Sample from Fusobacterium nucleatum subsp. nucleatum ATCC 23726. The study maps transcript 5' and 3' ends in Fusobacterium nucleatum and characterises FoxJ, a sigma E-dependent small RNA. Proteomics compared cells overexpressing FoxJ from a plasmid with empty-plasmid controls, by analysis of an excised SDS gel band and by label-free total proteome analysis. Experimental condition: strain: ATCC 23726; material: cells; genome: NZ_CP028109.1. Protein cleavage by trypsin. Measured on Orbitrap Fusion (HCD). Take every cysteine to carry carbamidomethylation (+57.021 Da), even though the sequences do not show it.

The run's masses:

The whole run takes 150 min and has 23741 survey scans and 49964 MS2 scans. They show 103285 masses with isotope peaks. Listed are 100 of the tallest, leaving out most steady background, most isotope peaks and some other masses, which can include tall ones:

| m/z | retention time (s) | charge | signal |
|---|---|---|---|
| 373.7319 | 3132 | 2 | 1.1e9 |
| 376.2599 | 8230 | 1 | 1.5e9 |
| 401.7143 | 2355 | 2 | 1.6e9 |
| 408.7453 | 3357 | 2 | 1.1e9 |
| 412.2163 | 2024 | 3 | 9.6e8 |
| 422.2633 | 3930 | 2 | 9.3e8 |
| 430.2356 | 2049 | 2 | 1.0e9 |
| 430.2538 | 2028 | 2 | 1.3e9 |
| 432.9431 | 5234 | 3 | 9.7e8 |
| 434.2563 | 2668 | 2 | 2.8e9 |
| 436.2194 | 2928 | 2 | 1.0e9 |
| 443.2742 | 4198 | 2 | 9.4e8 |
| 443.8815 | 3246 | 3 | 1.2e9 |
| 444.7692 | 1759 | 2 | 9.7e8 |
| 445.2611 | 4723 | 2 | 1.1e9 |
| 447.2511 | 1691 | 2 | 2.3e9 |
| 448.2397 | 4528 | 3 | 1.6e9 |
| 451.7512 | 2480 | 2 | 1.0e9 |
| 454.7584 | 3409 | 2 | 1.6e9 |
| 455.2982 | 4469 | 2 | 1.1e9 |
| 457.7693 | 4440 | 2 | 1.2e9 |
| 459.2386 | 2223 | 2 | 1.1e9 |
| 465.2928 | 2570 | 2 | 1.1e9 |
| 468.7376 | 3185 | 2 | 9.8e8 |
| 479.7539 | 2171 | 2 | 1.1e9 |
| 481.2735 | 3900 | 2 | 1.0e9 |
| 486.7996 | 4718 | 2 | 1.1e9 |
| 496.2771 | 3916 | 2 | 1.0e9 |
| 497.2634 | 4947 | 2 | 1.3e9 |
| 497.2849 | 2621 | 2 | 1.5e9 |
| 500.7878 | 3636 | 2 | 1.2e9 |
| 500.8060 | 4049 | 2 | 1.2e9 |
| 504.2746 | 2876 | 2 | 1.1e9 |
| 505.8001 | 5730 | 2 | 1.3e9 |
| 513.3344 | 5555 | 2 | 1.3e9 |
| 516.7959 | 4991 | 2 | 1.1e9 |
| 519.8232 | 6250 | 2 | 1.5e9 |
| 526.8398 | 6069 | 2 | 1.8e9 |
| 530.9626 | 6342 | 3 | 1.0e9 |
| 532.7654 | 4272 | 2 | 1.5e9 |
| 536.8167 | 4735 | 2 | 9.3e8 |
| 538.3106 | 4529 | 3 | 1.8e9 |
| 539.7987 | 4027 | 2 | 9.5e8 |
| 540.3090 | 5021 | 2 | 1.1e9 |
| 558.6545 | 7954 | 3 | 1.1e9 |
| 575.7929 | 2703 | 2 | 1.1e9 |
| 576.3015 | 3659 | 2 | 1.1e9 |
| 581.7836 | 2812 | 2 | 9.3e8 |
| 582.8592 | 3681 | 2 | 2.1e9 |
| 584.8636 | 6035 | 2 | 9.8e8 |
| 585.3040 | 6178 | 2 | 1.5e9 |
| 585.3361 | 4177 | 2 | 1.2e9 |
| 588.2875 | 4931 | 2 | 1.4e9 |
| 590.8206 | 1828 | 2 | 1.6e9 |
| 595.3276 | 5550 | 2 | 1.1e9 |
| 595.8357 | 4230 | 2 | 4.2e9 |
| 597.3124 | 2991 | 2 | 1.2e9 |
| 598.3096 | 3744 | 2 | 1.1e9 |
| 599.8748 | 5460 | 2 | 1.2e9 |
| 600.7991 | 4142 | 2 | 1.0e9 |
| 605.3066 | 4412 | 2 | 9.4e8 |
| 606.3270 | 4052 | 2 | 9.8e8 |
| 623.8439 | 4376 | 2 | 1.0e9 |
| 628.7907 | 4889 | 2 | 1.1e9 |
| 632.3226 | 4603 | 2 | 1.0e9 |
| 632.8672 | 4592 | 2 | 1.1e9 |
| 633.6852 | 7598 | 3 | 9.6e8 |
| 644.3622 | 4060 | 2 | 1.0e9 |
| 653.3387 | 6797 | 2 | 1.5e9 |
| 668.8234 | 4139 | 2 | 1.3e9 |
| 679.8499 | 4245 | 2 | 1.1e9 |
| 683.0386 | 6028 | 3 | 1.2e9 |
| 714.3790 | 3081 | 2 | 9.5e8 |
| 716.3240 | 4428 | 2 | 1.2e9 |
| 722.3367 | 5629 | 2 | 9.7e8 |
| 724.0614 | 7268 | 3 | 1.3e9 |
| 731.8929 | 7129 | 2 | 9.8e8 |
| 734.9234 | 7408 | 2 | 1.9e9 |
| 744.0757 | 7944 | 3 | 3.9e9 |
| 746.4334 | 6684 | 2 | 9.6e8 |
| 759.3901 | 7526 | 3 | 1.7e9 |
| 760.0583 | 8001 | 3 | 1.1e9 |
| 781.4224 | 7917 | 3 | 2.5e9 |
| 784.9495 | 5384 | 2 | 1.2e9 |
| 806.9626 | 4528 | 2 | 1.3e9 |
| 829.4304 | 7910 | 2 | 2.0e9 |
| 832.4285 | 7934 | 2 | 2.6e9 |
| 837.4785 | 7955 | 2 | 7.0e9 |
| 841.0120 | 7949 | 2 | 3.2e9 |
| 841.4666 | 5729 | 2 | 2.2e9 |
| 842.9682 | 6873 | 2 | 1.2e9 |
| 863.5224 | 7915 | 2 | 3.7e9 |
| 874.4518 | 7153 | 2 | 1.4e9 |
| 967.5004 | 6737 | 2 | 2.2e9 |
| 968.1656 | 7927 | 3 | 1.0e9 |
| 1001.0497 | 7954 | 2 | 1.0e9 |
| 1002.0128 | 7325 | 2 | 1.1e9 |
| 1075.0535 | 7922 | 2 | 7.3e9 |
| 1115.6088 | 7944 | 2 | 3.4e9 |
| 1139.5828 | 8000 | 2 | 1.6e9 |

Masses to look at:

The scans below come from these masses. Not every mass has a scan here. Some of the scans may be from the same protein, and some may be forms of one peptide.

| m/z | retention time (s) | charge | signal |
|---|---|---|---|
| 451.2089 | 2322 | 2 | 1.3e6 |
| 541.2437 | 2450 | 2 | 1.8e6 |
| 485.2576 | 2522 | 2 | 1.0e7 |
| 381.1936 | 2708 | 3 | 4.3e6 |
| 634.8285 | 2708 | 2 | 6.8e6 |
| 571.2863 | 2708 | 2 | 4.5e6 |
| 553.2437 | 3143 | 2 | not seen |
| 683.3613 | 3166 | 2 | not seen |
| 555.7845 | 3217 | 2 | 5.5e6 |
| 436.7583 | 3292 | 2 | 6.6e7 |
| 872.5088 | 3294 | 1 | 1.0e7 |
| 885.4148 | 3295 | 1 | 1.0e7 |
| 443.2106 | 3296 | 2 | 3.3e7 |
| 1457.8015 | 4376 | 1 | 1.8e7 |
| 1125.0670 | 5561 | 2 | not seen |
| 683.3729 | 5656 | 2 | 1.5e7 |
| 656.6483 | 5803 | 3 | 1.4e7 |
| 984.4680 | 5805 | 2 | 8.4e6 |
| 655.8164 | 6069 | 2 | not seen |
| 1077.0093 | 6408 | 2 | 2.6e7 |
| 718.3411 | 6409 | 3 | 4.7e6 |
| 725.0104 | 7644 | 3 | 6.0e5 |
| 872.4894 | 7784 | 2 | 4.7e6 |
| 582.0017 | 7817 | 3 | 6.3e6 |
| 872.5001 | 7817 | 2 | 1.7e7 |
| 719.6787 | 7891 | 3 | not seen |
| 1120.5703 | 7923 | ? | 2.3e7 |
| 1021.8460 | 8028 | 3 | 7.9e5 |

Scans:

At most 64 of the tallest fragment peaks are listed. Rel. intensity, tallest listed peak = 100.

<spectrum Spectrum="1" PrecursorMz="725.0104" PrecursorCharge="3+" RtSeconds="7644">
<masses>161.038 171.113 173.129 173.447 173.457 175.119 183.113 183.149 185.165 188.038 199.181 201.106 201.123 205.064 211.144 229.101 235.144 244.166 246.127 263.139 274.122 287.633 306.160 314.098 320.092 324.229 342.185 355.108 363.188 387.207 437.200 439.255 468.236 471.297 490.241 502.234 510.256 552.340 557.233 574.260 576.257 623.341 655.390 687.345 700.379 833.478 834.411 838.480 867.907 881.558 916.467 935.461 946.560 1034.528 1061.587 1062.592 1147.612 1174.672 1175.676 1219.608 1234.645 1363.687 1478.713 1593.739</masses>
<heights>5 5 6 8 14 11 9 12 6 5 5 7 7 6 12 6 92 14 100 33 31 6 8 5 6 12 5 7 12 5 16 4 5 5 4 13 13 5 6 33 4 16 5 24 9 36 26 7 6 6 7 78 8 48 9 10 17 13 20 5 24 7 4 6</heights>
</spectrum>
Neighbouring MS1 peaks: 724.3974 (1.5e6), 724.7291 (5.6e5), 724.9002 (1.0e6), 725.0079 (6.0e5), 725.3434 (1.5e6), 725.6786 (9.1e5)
Candidate: YVIGM[Oxidation]DDESLVTFLHMMR
Estimated confidence: very high, 99%
Competing matches: n/a
Peak annotations: internal-IG at 171.11; internal-SL-CO at 173.13; y1 at 175.12; internal-SL-H2O at 183.11; internal-SL at 201.12; internal-GM[Oxidation] at 205.06; a2 at 235.14; b2 at 263.14; y4(2+) at 287.63; y2 at 306.16; internal-GM[Oxidation]D at 320.09; y3 at 437.20; y7(2+) at 468.24; y4-NH3 at 557.23; y4 at 574.26; y5 at 687.35; y6 at 834.41; y7 at 935.46; y8 at 1034.53; y9 at 1147.61; y10 at 1234.65; y11 at 1363.69; y12 at 1478.71; y13 at 1593.74
Probable co-eluting peptide: DRFAPIFSVADLGIVGDLHK, charge 3, m/z 724.06; its peaks: b4 at 490.24; b6 at 700.38; y8 at 838.48; b11 at 1219.61

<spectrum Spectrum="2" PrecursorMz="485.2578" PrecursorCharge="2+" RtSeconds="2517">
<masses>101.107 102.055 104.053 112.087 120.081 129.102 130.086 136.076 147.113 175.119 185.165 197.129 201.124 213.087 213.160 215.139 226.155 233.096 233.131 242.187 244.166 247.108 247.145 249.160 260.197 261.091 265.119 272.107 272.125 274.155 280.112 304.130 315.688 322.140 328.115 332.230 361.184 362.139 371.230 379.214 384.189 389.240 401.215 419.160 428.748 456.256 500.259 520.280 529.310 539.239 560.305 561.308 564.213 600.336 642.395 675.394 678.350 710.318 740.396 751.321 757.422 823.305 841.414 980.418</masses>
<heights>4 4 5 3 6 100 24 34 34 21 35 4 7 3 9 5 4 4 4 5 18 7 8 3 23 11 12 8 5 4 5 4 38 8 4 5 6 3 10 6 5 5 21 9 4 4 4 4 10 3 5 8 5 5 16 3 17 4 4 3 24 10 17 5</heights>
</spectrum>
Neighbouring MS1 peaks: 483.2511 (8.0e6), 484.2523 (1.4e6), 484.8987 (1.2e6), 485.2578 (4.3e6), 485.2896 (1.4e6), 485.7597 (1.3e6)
Candidate: KYGTMELK
Estimated confidence: very high, 99%
Competing matches: n/a
Peak annotations: a1 at 101.11; Imm-E at 102.06; Imm-M at 104.05; y1-H2O at 129.10; y1-NH3 at 130.09; Imm-Y at 136.08; y1 at 147.11; y2-H2O at 242.19; y2 at 260.20; b2-H2O at 274.16; internal-YGT-H2O at 304.13; internal-YGT at 322.14; internal-TME at 362.14; y3-H2O at 371.23; y3 at 389.24; internal-GTME at 419.16; y4 at 520.28; y6 at 678.35; b6 at 710.32; y7 at 841.41

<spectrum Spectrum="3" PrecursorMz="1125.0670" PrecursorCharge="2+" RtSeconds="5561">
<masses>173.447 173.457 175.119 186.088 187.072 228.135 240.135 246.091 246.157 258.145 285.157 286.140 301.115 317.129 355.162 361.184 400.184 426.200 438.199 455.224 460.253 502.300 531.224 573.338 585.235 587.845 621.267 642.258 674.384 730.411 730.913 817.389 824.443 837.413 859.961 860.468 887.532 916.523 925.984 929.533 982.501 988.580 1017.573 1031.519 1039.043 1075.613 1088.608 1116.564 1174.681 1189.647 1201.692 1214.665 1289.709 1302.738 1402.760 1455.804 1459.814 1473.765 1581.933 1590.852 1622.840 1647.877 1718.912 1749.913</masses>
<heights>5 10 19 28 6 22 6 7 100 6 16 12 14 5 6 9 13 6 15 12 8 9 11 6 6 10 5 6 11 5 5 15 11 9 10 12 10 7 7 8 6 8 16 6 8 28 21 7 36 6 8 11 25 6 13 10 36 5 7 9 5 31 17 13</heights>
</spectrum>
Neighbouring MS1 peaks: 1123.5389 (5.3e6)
Candidate: no reliable match

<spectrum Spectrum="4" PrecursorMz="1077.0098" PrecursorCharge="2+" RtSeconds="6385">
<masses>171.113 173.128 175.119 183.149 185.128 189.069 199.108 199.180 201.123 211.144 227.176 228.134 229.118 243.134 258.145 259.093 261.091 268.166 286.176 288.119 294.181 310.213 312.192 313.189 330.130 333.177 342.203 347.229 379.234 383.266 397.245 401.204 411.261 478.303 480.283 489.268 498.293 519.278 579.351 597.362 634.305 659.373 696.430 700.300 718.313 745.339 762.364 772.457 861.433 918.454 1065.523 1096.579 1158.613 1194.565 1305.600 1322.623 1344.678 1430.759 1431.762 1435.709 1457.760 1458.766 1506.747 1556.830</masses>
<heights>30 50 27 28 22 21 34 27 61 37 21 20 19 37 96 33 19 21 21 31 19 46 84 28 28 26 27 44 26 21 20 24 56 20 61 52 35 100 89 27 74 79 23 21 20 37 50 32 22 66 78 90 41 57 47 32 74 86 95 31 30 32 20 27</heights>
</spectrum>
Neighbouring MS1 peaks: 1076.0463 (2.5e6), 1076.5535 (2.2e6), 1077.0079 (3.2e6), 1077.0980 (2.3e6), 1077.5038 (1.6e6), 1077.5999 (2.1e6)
Candidate: SLGMEEALQEFGVQDGDTVK
Estimated confidence: very high, 99%
Competing matches: n/a
Peak annotations: a2 at 173.13; b2 at 201.12; b3 at 258.15; internal-ALQ at 313.19; internal-EEA at 330.13; y3 at 347.23; y5 at 519.28; y6 at 634.31; b7-H2O at 700.30; b7 at 718.31; y7-NH3 at 745.34; y7 at 762.36; y8 at 861.43; y9 at 918.45; y10 at 1065.52; y11 at 1194.57; y12-NH3 at 1305.60; y12 at 1322.62; y13 at 1435.71; y14 at 1506.75

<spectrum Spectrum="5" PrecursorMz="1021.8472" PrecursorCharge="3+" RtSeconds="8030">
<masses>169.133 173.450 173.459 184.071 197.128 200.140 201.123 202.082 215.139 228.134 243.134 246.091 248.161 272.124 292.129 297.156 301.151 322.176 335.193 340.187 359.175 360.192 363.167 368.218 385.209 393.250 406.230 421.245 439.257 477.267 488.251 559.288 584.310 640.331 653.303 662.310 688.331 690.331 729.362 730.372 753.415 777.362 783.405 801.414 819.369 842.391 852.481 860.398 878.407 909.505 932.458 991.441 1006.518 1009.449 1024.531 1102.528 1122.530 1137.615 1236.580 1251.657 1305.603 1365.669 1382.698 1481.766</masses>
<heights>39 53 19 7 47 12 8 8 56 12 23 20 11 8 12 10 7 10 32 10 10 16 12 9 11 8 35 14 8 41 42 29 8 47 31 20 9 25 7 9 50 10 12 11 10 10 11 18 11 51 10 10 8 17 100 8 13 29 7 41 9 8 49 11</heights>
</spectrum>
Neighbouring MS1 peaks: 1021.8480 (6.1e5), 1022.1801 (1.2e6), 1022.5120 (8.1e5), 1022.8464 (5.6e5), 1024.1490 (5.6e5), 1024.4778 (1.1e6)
Candidate: EIPVYQAMSTM[Oxidation]LNSVMNIDGVLYAASTK as its M+1 isotope
Estimated confidence: moderate, 80%
Competing matches: EIPVYQAMSTM[Oxidation]LN[Deamidated]SVMNIDGVLYAASTK [very low, 5%]; something unlisted [very low, 15%]
Peak annotations for the leading candidate: internal-PV-CO at 169.13; internal-NS-H2O at 184.07; internal-PV at 197.13; internal-LN-CO at 200.14; internal-NS at 202.08; a2 at 215.14; internal-LN at 228.13; b2 at 243.13; internal-MN at 246.09; y2 at 248.16; internal-DGV at 272.12; internal-YQ at 292.13; internal-NSV at 301.15; b3-H2O at 322.18; y3 at 335.19; b3 at 340.19; internal-MNI at 359.18; internal-PVY at 360.19; internal-YQA at 363.17; internal-IDGV at 385.21; y4 at 406.23; b4-H2O at 421.25; b4 at 439.26; y5 at 477.27; internal-PVYQ at 488.25; internal-PVYQA at 559.29; b5-H2O at 584.31; y6 at 640.33; internal-PVYQAM at 690.33; b6 at 730.37; y7 at 753.42; b7-H2O at 783.41; b7 at 801.41; y8 at 852.48; y9 at 909.51; b8 at 932.46; y10-H2O at 1006.52; y10 at 1024.53; b10-H2O at 1102.53; y21-H2O(2+) at 1122.53; y11 at 1137.62; y12 at 1251.66; y13-NH3 at 1365.67; y13 at 1382.70; y14 at 1481.77

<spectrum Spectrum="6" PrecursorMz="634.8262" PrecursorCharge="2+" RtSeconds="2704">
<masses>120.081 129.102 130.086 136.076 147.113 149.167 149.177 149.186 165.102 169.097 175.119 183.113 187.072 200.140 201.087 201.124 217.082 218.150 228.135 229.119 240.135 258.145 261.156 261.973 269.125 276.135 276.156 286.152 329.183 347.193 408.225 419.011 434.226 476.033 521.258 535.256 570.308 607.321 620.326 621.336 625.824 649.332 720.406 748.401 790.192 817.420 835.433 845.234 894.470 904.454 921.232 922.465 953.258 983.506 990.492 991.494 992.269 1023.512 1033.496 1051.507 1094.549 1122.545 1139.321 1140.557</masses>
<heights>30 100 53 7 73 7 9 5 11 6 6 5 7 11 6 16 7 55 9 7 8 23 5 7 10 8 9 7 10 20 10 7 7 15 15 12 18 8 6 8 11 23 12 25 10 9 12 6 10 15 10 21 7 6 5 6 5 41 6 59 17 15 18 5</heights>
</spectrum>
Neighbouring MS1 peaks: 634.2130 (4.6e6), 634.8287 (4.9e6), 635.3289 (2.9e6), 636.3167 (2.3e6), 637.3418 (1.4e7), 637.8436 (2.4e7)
Candidate: ERYSLVSSEAK
Estimated confidence: very high, 99%
Competing matches: n/a
Peak annotations: y1-H2O at 129.10; y1-NH3 at 130.09; Imm-Y at 136.08; y1 at 147.11; y2-H2O at 200.14; internal-EA at 201.09; y2-NH3 at 201.12; internal-SE at 217.08; y2 at 218.15; b2-NH3 at 269.13; b2 at 286.15; y3-H2O at 329.18; y3 at 347.19; y4 at 434.23; y5 at 521.26; y10(2+) at 570.31; y6 at 620.33; a5 at 621.34; parent-H2O(2+) at 625.82; b5 at 649.33; a6 at 720.41; b6 at 748.40; b7-H2O at 817.42; b7 at 835.43; a8 at 894.47; b8-H2O at 904.45; b8 at 922.47; y9 at 983.51; a9 at 1023.51; b9-H2O at 1033.50; b9 at 1051.51; a10 at 1094.55; b10 at 1122.55

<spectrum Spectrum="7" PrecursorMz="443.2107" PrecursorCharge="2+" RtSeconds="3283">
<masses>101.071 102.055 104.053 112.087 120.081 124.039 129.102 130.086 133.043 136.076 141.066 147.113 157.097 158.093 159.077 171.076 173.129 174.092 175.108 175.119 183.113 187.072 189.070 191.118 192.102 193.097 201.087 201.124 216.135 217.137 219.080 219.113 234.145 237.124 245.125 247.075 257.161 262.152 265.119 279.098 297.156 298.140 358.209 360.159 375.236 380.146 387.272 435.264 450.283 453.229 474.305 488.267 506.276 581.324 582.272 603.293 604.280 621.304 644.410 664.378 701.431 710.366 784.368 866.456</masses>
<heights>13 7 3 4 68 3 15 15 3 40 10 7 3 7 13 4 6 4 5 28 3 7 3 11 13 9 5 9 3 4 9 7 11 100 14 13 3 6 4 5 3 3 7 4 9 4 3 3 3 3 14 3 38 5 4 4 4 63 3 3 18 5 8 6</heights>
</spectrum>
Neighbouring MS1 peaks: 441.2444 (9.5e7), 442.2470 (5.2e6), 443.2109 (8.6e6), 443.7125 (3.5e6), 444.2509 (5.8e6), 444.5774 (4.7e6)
Candidate: TYDMLSR
Estimated confidence: very high, 99%
Competing matches: n/a
Peak annotations: Imm-M at 104.05; Imm-R-NH3 at 112.09; Imm-Y at 136.08; y1-NH3 at 158.09; internal-LS-CO at 173.13; y1 at 175.12; internal-LS-H2O at 183.11; internal-LS at 201.12; internal-DM-CO at 219.08; a2 at 237.12; y2-NH3 at 245.13; internal-DM at 247.08; y2 at 262.15; b2 at 265.12; internal-YD at 279.10; y3-NH3 at 358.21; internal-DML at 360.16; y3 at 375.24; b3 at 380.15; y4-H2O at 488.27; y4 at 506.28; y5-H2O at 603.29; y5-NH3 at 604.28; y5 at 621.30; y6 at 784.37

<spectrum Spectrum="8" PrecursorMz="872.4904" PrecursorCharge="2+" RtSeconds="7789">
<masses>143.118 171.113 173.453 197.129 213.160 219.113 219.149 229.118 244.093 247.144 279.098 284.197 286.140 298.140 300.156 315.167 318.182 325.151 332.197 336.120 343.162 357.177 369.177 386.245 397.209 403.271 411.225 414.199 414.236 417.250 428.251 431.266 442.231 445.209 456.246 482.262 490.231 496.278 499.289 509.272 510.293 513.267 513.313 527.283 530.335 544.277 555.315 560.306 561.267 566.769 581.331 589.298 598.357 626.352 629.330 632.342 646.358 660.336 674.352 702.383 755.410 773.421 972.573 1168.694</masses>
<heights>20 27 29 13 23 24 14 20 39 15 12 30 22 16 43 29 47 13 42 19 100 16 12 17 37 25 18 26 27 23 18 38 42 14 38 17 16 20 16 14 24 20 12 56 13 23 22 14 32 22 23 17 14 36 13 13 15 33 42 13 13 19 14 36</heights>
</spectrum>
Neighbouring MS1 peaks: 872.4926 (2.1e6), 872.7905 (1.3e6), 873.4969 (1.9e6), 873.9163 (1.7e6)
Candidate: GIEIYPVSVLLNEGLK
Estimated confidence: low, 45%
Competing matches: something unlisted [low, 55%]
Peak annotations: a2 at 143.12; b2 at 171.11; b3 at 300.16; y4-H2O at 428.25; y5 at 560.31; y9 at 972.57; y11 at 1168.69

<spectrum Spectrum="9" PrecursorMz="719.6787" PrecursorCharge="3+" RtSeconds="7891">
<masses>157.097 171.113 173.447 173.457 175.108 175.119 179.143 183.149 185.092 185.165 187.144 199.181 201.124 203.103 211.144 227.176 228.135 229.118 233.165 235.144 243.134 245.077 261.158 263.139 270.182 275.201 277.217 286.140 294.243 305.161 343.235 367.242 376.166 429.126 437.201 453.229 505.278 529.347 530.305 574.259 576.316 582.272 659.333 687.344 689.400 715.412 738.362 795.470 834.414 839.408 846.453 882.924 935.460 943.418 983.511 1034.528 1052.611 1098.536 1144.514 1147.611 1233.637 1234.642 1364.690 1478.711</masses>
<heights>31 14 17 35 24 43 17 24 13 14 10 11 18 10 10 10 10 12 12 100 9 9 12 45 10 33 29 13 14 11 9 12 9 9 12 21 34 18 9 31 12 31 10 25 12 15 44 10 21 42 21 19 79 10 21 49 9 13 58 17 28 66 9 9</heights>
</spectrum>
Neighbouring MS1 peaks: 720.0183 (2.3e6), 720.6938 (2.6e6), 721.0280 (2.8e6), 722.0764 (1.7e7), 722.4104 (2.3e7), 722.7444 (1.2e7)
Relative to scan 1, the neutral mass is about 16.00 Da lighter. The peaks in common include scan 1's y4, y5, y6, y7, y8, y9, y10 and y12.
Candidate: YVIGMDDESLVTFLHMMR
Estimated confidence: very high, 99%
Competing matches: n/a
Peak annotations: y1 at 175.12; a2 at 235.14; b2 at 263.14; internal-VIG at 270.18; y3 at 437.20; y4 at 574.26; y5 at 687.34; y6 at 834.41; y7 at 935.46; y8 at 1034.53; y9 at 1147.61; y10 at 1234.64; y12 at 1478.71

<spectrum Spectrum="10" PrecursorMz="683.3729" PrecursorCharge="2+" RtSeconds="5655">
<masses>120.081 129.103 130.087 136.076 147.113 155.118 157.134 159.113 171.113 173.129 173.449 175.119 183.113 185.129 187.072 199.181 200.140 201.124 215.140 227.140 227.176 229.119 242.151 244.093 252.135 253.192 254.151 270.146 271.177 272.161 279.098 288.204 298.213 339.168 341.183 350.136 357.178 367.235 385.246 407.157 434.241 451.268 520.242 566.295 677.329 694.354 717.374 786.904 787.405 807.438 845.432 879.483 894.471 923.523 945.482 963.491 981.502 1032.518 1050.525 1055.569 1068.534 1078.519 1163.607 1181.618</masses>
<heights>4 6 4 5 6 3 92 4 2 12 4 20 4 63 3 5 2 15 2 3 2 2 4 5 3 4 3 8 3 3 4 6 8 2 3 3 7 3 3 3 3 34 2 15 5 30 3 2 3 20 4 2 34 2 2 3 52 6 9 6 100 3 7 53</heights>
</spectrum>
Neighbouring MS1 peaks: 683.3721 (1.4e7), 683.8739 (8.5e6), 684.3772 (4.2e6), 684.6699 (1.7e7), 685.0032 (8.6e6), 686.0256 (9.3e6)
Candidate: AILSSSLQDYIR
Estimated confidence: very high, 99%
Competing matches: n/a
Peak annotations: Imm-Y at 136.08; a2 at 157.13; internal-LS-CO at 173.13; y1 at 175.12; internal-LS-H2O at 183.11; b2 at 185.13; internal-IL-CO at 199.18; internal-LS at 201.12; internal-IL at 227.18; internal-LQ at 242.15; internal-QD at 244.09; y2-NH3 at 271.18; internal-DY at 279.10; y2 at 288.20; b3 at 298.21; internal-LQD at 357.18; b4-H2O at 367.24; b4 at 385.25; internal-QDY at 407.16; y3-NH3 at 434.24; y3 at 451.27; internal-LQDY at 520.24; y4 at 566.30; y5-NH3 at 677.33; y5 at 694.35; y6 at 807.44; y7 at 894.47; y8-H2O at 963.49; y8 at 981.50; y9-H2O at 1050.53; y9 at 1068.53; y10-H2O at 1163.61; y10 at 1181.62

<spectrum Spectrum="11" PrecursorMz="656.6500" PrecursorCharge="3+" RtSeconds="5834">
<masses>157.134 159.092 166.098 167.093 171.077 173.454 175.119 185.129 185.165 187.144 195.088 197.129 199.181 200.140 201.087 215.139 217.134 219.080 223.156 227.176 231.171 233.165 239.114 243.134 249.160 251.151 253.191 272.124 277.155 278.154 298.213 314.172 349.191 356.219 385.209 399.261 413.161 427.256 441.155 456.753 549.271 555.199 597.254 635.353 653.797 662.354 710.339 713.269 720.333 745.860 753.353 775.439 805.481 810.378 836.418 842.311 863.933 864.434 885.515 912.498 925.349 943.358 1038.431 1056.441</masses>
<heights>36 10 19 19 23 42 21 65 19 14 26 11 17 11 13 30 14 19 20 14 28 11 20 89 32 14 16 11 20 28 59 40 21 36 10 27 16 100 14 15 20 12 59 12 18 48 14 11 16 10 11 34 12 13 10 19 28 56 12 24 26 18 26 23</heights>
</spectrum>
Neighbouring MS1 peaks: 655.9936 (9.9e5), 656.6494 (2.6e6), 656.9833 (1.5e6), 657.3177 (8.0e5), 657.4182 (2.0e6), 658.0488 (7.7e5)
Candidate: DMGHNSAETIHILAEAMK
Estimated confidence: very high, 99%
Competing matches: n/a
Peak annotations: a2 at 219.08; internal-AEA at 272.12; y2 at 278.15; internal-ILA at 298.21; internal-LAE at 314.17; y3 at 349.19; internal-LAEA at 385.21; a4 at 413.16; internal-ILAE at 427.26; b4 at 441.16; y8(2+) at 456.75; y5 at 549.27; b5 at 555.20; b11(2+) at 597.25; b12(2+) at 653.80; y6 at 662.35; b13(2+) at 710.34; b7 at 713.27; b14(2+) at 745.86; y7 at 775.44; b15(2+) at 810.38; b8 at 842.31; y8 at 912.50; b9-H2O at 925.35; b9 at 943.36; b10-H2O at 1038.43; b10 at 1056.44

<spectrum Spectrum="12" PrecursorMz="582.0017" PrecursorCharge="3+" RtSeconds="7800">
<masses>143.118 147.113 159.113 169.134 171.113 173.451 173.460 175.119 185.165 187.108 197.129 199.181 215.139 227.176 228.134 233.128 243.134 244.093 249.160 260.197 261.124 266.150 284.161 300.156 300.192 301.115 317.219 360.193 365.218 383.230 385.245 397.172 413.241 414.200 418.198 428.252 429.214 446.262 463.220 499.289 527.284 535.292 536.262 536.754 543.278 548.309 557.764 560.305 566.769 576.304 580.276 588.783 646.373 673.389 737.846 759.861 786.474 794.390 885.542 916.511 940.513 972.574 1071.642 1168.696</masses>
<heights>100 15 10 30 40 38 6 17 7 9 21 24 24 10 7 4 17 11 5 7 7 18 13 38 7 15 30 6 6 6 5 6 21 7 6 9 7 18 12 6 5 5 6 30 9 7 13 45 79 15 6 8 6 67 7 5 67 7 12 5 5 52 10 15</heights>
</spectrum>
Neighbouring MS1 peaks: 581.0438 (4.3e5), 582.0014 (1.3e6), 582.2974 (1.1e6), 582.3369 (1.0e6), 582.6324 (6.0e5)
Candidate: GIEIYPVSVLLNEGLK
Estimated confidence: very high, 99%
Competing matches: n/a
Peak annotations: a2 at 143.12; y1 at 147.11; y3(2+) at 159.11; internal-PV-CO at 169.13; b2 at 171.11; internal-VS at 187.11; internal-PV at 197.13; internal-LL-CO at 199.18; internal-IE-CO at 215.14; internal-LL at 227.18; internal-LN at 228.13; internal-YP-CO at 233.13; internal-IE at 243.13; internal-NE at 244.09; y2 at 260.20; internal-YP at 261.12; internal-PVS-H2O at 266.15; internal-PVS at 284.16; b3 at 300.16; y3-NH3 at 300.19; internal-NEG at 301.12; y3 at 317.22; internal-YPV at 360.19; internal-PVSV at 383.23; a4 at 385.25; b4 at 413.24; internal-LNEG at 414.20; y4-H2O at 428.25; y4 at 446.26; y5-NH3 at 543.28; a5 at 548.31; y5 at 560.31; b5 at 576.30; y6 at 673.39; y7 at 786.47; y8 at 885.54; b9-H2O at 940.51; y9 at 972.57; y10 at 1071.64; y11 at 1168.70

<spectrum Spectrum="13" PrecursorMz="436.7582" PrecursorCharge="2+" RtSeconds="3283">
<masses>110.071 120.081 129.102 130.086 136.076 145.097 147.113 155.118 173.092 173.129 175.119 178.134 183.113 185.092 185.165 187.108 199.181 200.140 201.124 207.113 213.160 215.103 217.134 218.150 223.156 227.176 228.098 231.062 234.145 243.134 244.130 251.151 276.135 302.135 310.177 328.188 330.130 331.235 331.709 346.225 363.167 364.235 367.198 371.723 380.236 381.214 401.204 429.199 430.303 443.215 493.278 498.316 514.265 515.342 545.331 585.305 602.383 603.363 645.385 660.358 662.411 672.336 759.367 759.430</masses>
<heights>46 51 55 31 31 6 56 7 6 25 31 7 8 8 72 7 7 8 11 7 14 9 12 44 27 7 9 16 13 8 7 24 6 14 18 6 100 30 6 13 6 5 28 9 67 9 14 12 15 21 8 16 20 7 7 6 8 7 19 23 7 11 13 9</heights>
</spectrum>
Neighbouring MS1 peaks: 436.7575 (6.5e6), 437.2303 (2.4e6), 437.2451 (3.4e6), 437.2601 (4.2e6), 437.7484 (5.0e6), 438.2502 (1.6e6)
Candidate: IVDDVLAK
Estimated confidence: very high, 99%
Competing matches: n/a
Peak annotations: y1-H2O at 129.10; y1-NH3 at 130.09; y1 at 147.11; a2 at 185.17; y2-H2O at 200.14; y2-NH3 at 201.12; b2 at 213.16; y2 at 218.15; b3-H2O at 310.18; b3 at 328.19; internal-VDD at 330.13; y3 at 331.24; internal-VDDV at 429.20; y4 at 430.30; b4 at 443.22; y5 at 545.33; y6 at 660.36; y7 at 759.43
Probable co-eluting peptide: LSSAFGYK, charge 2, m/z 436.73; its peaks: y3 at 367.20; y4 at 514.27; y5 at 585.31; y6 at 672.34; y7 at 759.37

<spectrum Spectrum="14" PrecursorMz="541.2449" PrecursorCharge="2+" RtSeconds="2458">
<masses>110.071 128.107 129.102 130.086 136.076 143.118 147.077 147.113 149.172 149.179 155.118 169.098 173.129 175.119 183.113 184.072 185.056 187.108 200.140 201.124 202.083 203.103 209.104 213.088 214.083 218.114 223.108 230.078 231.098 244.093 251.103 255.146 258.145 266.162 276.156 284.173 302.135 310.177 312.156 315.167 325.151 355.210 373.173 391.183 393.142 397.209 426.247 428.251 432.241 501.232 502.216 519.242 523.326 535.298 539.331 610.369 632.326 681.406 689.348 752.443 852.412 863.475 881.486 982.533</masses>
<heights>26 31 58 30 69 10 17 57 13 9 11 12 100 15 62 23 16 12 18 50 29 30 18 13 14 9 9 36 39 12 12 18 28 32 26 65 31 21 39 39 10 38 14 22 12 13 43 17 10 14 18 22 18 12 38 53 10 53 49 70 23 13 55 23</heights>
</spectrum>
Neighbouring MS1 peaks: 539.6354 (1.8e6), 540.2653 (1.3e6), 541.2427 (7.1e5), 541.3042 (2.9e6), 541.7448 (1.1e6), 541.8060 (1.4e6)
Candidate: NDYGIQDEK
Estimated confidence: very high, 99%
Competing matches: n/a
Peak annotations: y1-H2O at 129.10; y1-NH3 at 130.09; Imm-Y at 136.08; y1 at 147.11; a2 at 202.08; b2 at 230.08; y2-H2O at 258.15; y2 at 276.16; y3-H2O at 373.17; y3 at 391.18; b3 at 393.14; y4-H2O at 501.23; y4-NH3 at 502.22; y4 at 519.24; y5 at 632.33; y6 at 689.35; y7 at 852.41
Probable co-eluting peptide: VTEAAALAAHK, charge 2, m/z 541.30; its peaks: b2 at 201.12; y2 at 284.17; y3 at 355.21; y4 at 426.25; y5 at 539.33; y6 at 610.37; y7 at 681.41; y8 at 752.44; y9 at 881.49; y10 at 982.53

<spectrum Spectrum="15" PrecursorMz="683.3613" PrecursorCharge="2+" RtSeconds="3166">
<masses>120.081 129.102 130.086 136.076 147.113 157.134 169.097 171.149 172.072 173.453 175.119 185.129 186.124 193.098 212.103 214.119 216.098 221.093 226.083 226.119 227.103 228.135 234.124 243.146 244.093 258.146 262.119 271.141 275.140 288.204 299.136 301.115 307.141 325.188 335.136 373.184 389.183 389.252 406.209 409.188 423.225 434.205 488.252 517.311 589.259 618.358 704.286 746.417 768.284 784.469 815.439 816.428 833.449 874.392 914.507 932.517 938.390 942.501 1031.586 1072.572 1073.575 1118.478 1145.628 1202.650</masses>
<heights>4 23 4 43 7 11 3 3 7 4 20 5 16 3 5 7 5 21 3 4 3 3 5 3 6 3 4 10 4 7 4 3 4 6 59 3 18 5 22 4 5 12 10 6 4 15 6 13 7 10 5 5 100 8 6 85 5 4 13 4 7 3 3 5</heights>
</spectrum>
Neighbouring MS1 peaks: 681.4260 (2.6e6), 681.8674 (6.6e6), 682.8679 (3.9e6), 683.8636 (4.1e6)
Candidate: YGNVVSQTQTIR
Estimated confidence: very high, 99%
Competing matches: n/a
Peak annotations: Imm-Y at 136.08; internal-GN at 172.07; y1 at 175.12; internal-NV-CO at 186.12; a2 at 193.10; internal-NV at 214.12; internal-SQ at 216.10; b2 at 221.09; internal-GNV at 271.14; y2 at 288.20; a3 at 307.14; b3 at 335.14; y3 at 389.25; a4 at 406.21; b4 at 434.21; y4 at 517.31; y5 at 618.36; y6 at 746.42; y7-H2O at 815.44; y7-NH3 at 816.43; y7 at 833.45; y8-H2O at 914.51; y8 at 932.52; y9 at 1031.59; y10 at 1145.63; y11 at 1202.65

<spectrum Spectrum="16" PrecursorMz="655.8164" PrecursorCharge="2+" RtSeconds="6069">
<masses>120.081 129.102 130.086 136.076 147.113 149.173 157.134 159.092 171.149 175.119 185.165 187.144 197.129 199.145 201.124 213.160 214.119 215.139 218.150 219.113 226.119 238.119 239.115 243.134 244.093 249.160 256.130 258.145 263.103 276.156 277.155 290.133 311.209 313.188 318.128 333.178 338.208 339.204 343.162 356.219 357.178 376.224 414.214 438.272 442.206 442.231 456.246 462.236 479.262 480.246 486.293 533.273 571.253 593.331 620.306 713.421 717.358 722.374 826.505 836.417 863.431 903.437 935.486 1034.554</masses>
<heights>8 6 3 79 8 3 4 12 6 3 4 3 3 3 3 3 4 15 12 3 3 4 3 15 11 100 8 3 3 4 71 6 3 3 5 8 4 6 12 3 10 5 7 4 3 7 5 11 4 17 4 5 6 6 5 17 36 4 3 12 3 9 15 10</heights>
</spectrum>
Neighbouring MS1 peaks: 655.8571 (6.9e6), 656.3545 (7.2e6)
Candidate: IYMWPSAWEK
Estimated confidence: very high, 99%
Competing matches: n/a
Peak annotations: y1-H2O at 129.10; y1-NH3 at 130.09; Imm-Y at 136.08; y1 at 147.11; Imm-W at 159.09; internal-PSA-H2O at 238.12; a2 at 249.16; internal-PSA at 256.13; y2-H2O at 258.15; y2 at 276.16; b2 at 277.16; internal-MW-CO at 290.13; internal-MW at 318.13; y3 at 462.24; y4 at 533.27; internal-PSAWE at 571.25; y5 at 620.31; y6 at 717.36; y7 at 903.44

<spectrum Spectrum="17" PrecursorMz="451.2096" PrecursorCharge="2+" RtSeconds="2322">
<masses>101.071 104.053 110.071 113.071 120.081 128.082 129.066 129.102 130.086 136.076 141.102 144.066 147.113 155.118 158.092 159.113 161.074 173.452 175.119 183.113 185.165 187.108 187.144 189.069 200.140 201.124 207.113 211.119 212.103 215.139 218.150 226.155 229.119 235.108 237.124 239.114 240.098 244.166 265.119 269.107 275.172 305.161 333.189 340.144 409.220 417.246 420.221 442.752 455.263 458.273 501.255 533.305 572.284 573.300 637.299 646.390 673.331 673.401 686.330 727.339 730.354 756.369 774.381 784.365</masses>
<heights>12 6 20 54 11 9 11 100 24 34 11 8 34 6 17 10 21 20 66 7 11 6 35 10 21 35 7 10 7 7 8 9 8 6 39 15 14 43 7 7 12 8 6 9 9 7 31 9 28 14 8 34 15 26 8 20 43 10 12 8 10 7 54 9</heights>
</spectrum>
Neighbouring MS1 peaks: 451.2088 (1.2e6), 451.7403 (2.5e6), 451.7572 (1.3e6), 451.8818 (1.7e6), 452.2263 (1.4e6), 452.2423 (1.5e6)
Relative to scan 7, this peptide measures about 16.00 Da heavier. Shared peaks include that scan's b2 and y1. Moved by the same mass: scan 7's y5 to 637.30.
Candidate: TYDM[Oxidation]LSR
Estimated confidence: moderate, 70%
Competing matches: something unlisted [very low, 30%]
Peak annotations: Imm-M at 104.05; Imm-Y at 136.08; y1-NH3 at 158.09; y1 at 175.12; a2 at 237.12; b2 at 265.12; y4-CH4SO at 458.27; y5-CH4SO at 573.30; y5 at 637.30
Probable co-eluting peptide: KTTYSFR, charge 2, m/z 451.74; its peaks: y3 at 409.22; y4 at 572.28; y5 at 673.33; y6 at 774.38

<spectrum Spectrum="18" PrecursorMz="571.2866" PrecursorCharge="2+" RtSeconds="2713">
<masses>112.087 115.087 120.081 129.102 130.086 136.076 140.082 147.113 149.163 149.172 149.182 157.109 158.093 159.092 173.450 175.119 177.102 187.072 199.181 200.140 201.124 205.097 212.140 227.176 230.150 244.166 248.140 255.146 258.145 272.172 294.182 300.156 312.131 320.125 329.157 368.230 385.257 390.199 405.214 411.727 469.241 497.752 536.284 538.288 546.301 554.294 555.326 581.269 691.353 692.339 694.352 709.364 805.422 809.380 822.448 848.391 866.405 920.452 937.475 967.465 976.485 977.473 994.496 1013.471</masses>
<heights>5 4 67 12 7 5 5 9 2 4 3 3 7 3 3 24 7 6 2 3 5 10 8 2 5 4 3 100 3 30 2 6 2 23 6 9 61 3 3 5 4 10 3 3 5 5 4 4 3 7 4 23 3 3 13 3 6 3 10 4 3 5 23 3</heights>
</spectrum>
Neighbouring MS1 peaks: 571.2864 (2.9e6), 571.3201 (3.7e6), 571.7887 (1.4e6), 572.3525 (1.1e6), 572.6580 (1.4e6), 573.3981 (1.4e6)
Candidate: FGDIYRNEK
Estimated confidence: very high, 99%
Competing matches: n/a
Peak annotations: Imm-R-NH3 at 112.09; Imm-F at 120.08; y1-H2O at 129.10; y1-NH3 at 130.09; Imm-Y at 136.08; y1 at 147.11; a2 at 177.10; b2 at 205.10; y2-H2O at 258.15; b3 at 320.13; y3 at 390.20; y6(2+) at 411.73; y7(2+) at 469.24; y8(2+) at 497.75; y4 at 546.30; y5-H2O at 691.35; y5-NH3 at 692.34; y5 at 709.36; y6-NH3 at 805.42; y6 at 822.45; y7-NH3 at 920.45; y7 at 937.48; y8-H2O at 976.49; y8-NH3 at 977.47; y8 at 994.50

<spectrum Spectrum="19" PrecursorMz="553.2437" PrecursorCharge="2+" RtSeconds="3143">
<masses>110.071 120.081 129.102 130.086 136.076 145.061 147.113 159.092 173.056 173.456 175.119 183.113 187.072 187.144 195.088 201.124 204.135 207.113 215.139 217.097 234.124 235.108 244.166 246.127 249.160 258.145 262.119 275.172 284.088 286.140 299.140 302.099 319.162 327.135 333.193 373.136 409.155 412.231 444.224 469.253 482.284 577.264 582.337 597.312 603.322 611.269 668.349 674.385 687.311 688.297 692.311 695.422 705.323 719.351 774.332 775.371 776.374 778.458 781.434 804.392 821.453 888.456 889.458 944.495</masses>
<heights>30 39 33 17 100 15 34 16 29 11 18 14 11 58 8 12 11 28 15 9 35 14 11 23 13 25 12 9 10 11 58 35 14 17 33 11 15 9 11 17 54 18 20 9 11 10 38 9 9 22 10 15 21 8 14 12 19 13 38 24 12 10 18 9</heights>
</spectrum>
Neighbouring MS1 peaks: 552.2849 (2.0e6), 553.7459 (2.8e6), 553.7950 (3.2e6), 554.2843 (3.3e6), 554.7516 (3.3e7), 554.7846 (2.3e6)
Candidate: DGEVQDEWK
Estimated confidence: very high, 99%
Competing matches: n/a
Peak annotations: y1-H2O at 129.10; y1-NH3 at 130.09; a2 at 145.06; y1 at 147.11; Imm-W at 159.09; b2 at 173.06; b3-H2O at 284.09; internal-GEV at 286.14; b3 at 302.10; y2 at 333.19; internal-QDE at 373.14; y3-H2O at 444.22; y4 at 577.26; y5-H2O at 687.31; y5-NH3 at 688.30; y5 at 705.32; y6 at 804.39

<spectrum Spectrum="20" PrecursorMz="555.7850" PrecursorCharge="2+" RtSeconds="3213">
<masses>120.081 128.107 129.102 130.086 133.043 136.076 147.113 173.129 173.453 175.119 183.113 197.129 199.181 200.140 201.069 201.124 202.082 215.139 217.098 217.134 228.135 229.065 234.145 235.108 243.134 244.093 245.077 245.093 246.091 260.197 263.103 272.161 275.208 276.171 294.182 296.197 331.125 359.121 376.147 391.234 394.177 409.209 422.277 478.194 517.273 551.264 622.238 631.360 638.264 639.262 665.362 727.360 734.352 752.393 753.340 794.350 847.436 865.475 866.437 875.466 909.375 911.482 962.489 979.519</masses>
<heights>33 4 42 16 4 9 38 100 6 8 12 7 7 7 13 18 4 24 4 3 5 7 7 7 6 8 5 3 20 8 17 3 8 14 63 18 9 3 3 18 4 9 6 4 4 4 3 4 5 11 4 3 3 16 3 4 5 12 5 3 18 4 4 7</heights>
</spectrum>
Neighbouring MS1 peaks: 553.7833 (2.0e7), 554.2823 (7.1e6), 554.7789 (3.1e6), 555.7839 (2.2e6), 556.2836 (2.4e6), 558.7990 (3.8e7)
Candidate: MNLSNEFKK
Estimated confidence: very high, 99%
Competing matches: n/a
Peak annotations: Imm-F at 120.08; y1-H2O at 129.10; y1-NH3 at 130.09; y1 at 147.11; b2-NH3 at 229.07; b2 at 246.09; y2 at 275.21; internal-SNE at 331.13; y3 at 422.28; internal-SNEF at 478.19; y5 at 665.36; y6 at 752.39; y7 at 865.48; y8-NH3 at 962.49; y8 at 979.52

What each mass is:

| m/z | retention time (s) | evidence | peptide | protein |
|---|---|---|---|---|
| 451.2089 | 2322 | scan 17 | TYDM[Oxidation]LSR (uncertain) | obg, if the peptide is right |
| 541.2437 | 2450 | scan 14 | NDYGIQDEK | Uncharacterized protein (D5RF29) |
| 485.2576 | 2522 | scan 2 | KYGTMELK | ggt |
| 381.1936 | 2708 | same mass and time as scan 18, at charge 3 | FGDIYRNEK | ggt |
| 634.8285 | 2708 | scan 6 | ERYSLVSSEAK | ggt |
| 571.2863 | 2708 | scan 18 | FGDIYRNEK | ggt |
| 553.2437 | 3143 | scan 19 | DGEVQDEWK | ggt |
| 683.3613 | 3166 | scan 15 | YGNVVSQTQTIR | ggt |
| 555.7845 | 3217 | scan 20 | MNLSNEFKK | ggt |
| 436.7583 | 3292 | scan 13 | IVDDVLAK | obg |
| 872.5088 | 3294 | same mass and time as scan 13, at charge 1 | IVDDVLAK | obg |
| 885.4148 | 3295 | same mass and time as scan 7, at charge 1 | TYDMLSR | obg |
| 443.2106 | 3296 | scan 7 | TYDMLSR | obg |
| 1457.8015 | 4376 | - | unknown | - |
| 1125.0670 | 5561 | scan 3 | unknown | - |
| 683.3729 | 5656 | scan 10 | AILSSSLQDYIR | Uncharacterized protein (D5RF29) |
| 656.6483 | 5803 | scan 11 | DMGHNSAETIHILAEAMK | ggt |
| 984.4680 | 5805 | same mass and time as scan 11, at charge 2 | DMGHNSAETIHILAEAMK | ggt |
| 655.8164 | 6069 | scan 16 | IYMWPSAWEK | ggt |
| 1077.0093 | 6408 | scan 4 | SLGMEEALQEFGVQDGDTVK | obg |
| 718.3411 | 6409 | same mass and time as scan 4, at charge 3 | SLGMEEALQEFGVQDGDTVK | obg |
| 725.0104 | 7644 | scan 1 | YVIGM[Oxidation]DDESLVTFLHMMR | obg |
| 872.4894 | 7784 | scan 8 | GIEIYPVSVLLNEGLK (only a guess) | obg, if the peptide is right |
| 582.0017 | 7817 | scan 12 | GIEIYPVSVLLNEGLK | obg |
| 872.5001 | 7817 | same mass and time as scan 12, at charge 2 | GIEIYPVSVLLNEGLK | obg |
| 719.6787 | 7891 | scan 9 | YVIGMDDESLVTFLHMMR | obg |
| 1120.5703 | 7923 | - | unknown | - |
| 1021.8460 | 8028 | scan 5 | EIPVYQAMSTM[Oxidation]LNSVMNIDGVLYAASTK as its M+1 isotope (uncertain) | ggt |

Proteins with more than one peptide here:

- Scans 1, 4, 7, 9, 12 and 13: 5 peptides of GTPase Obg (obg, Q8RHS8). These scans cover residues 304-319, 325-331 and 373-418 of its 428 residues. Scans 8 and 17 may belong here too.
- Scans 2, 5, 6, 11, 15, 16, 18, 19 and 20: 9 peptides of Glutathione hydrolase proenzyme (ggt, D5REB7). These scans cover residues 7-16, 105-113, 135-142, 175-183, 195-203, 290-307, 338-348, 374-385 and 520-547 of its 570 residues.
- Scans 10 and 14: 2 peptides of Uncharacterized protein (HMPREF0397_1815, D5RF29). These scans cover residues 26-37 and 89-97 of its 111 residues.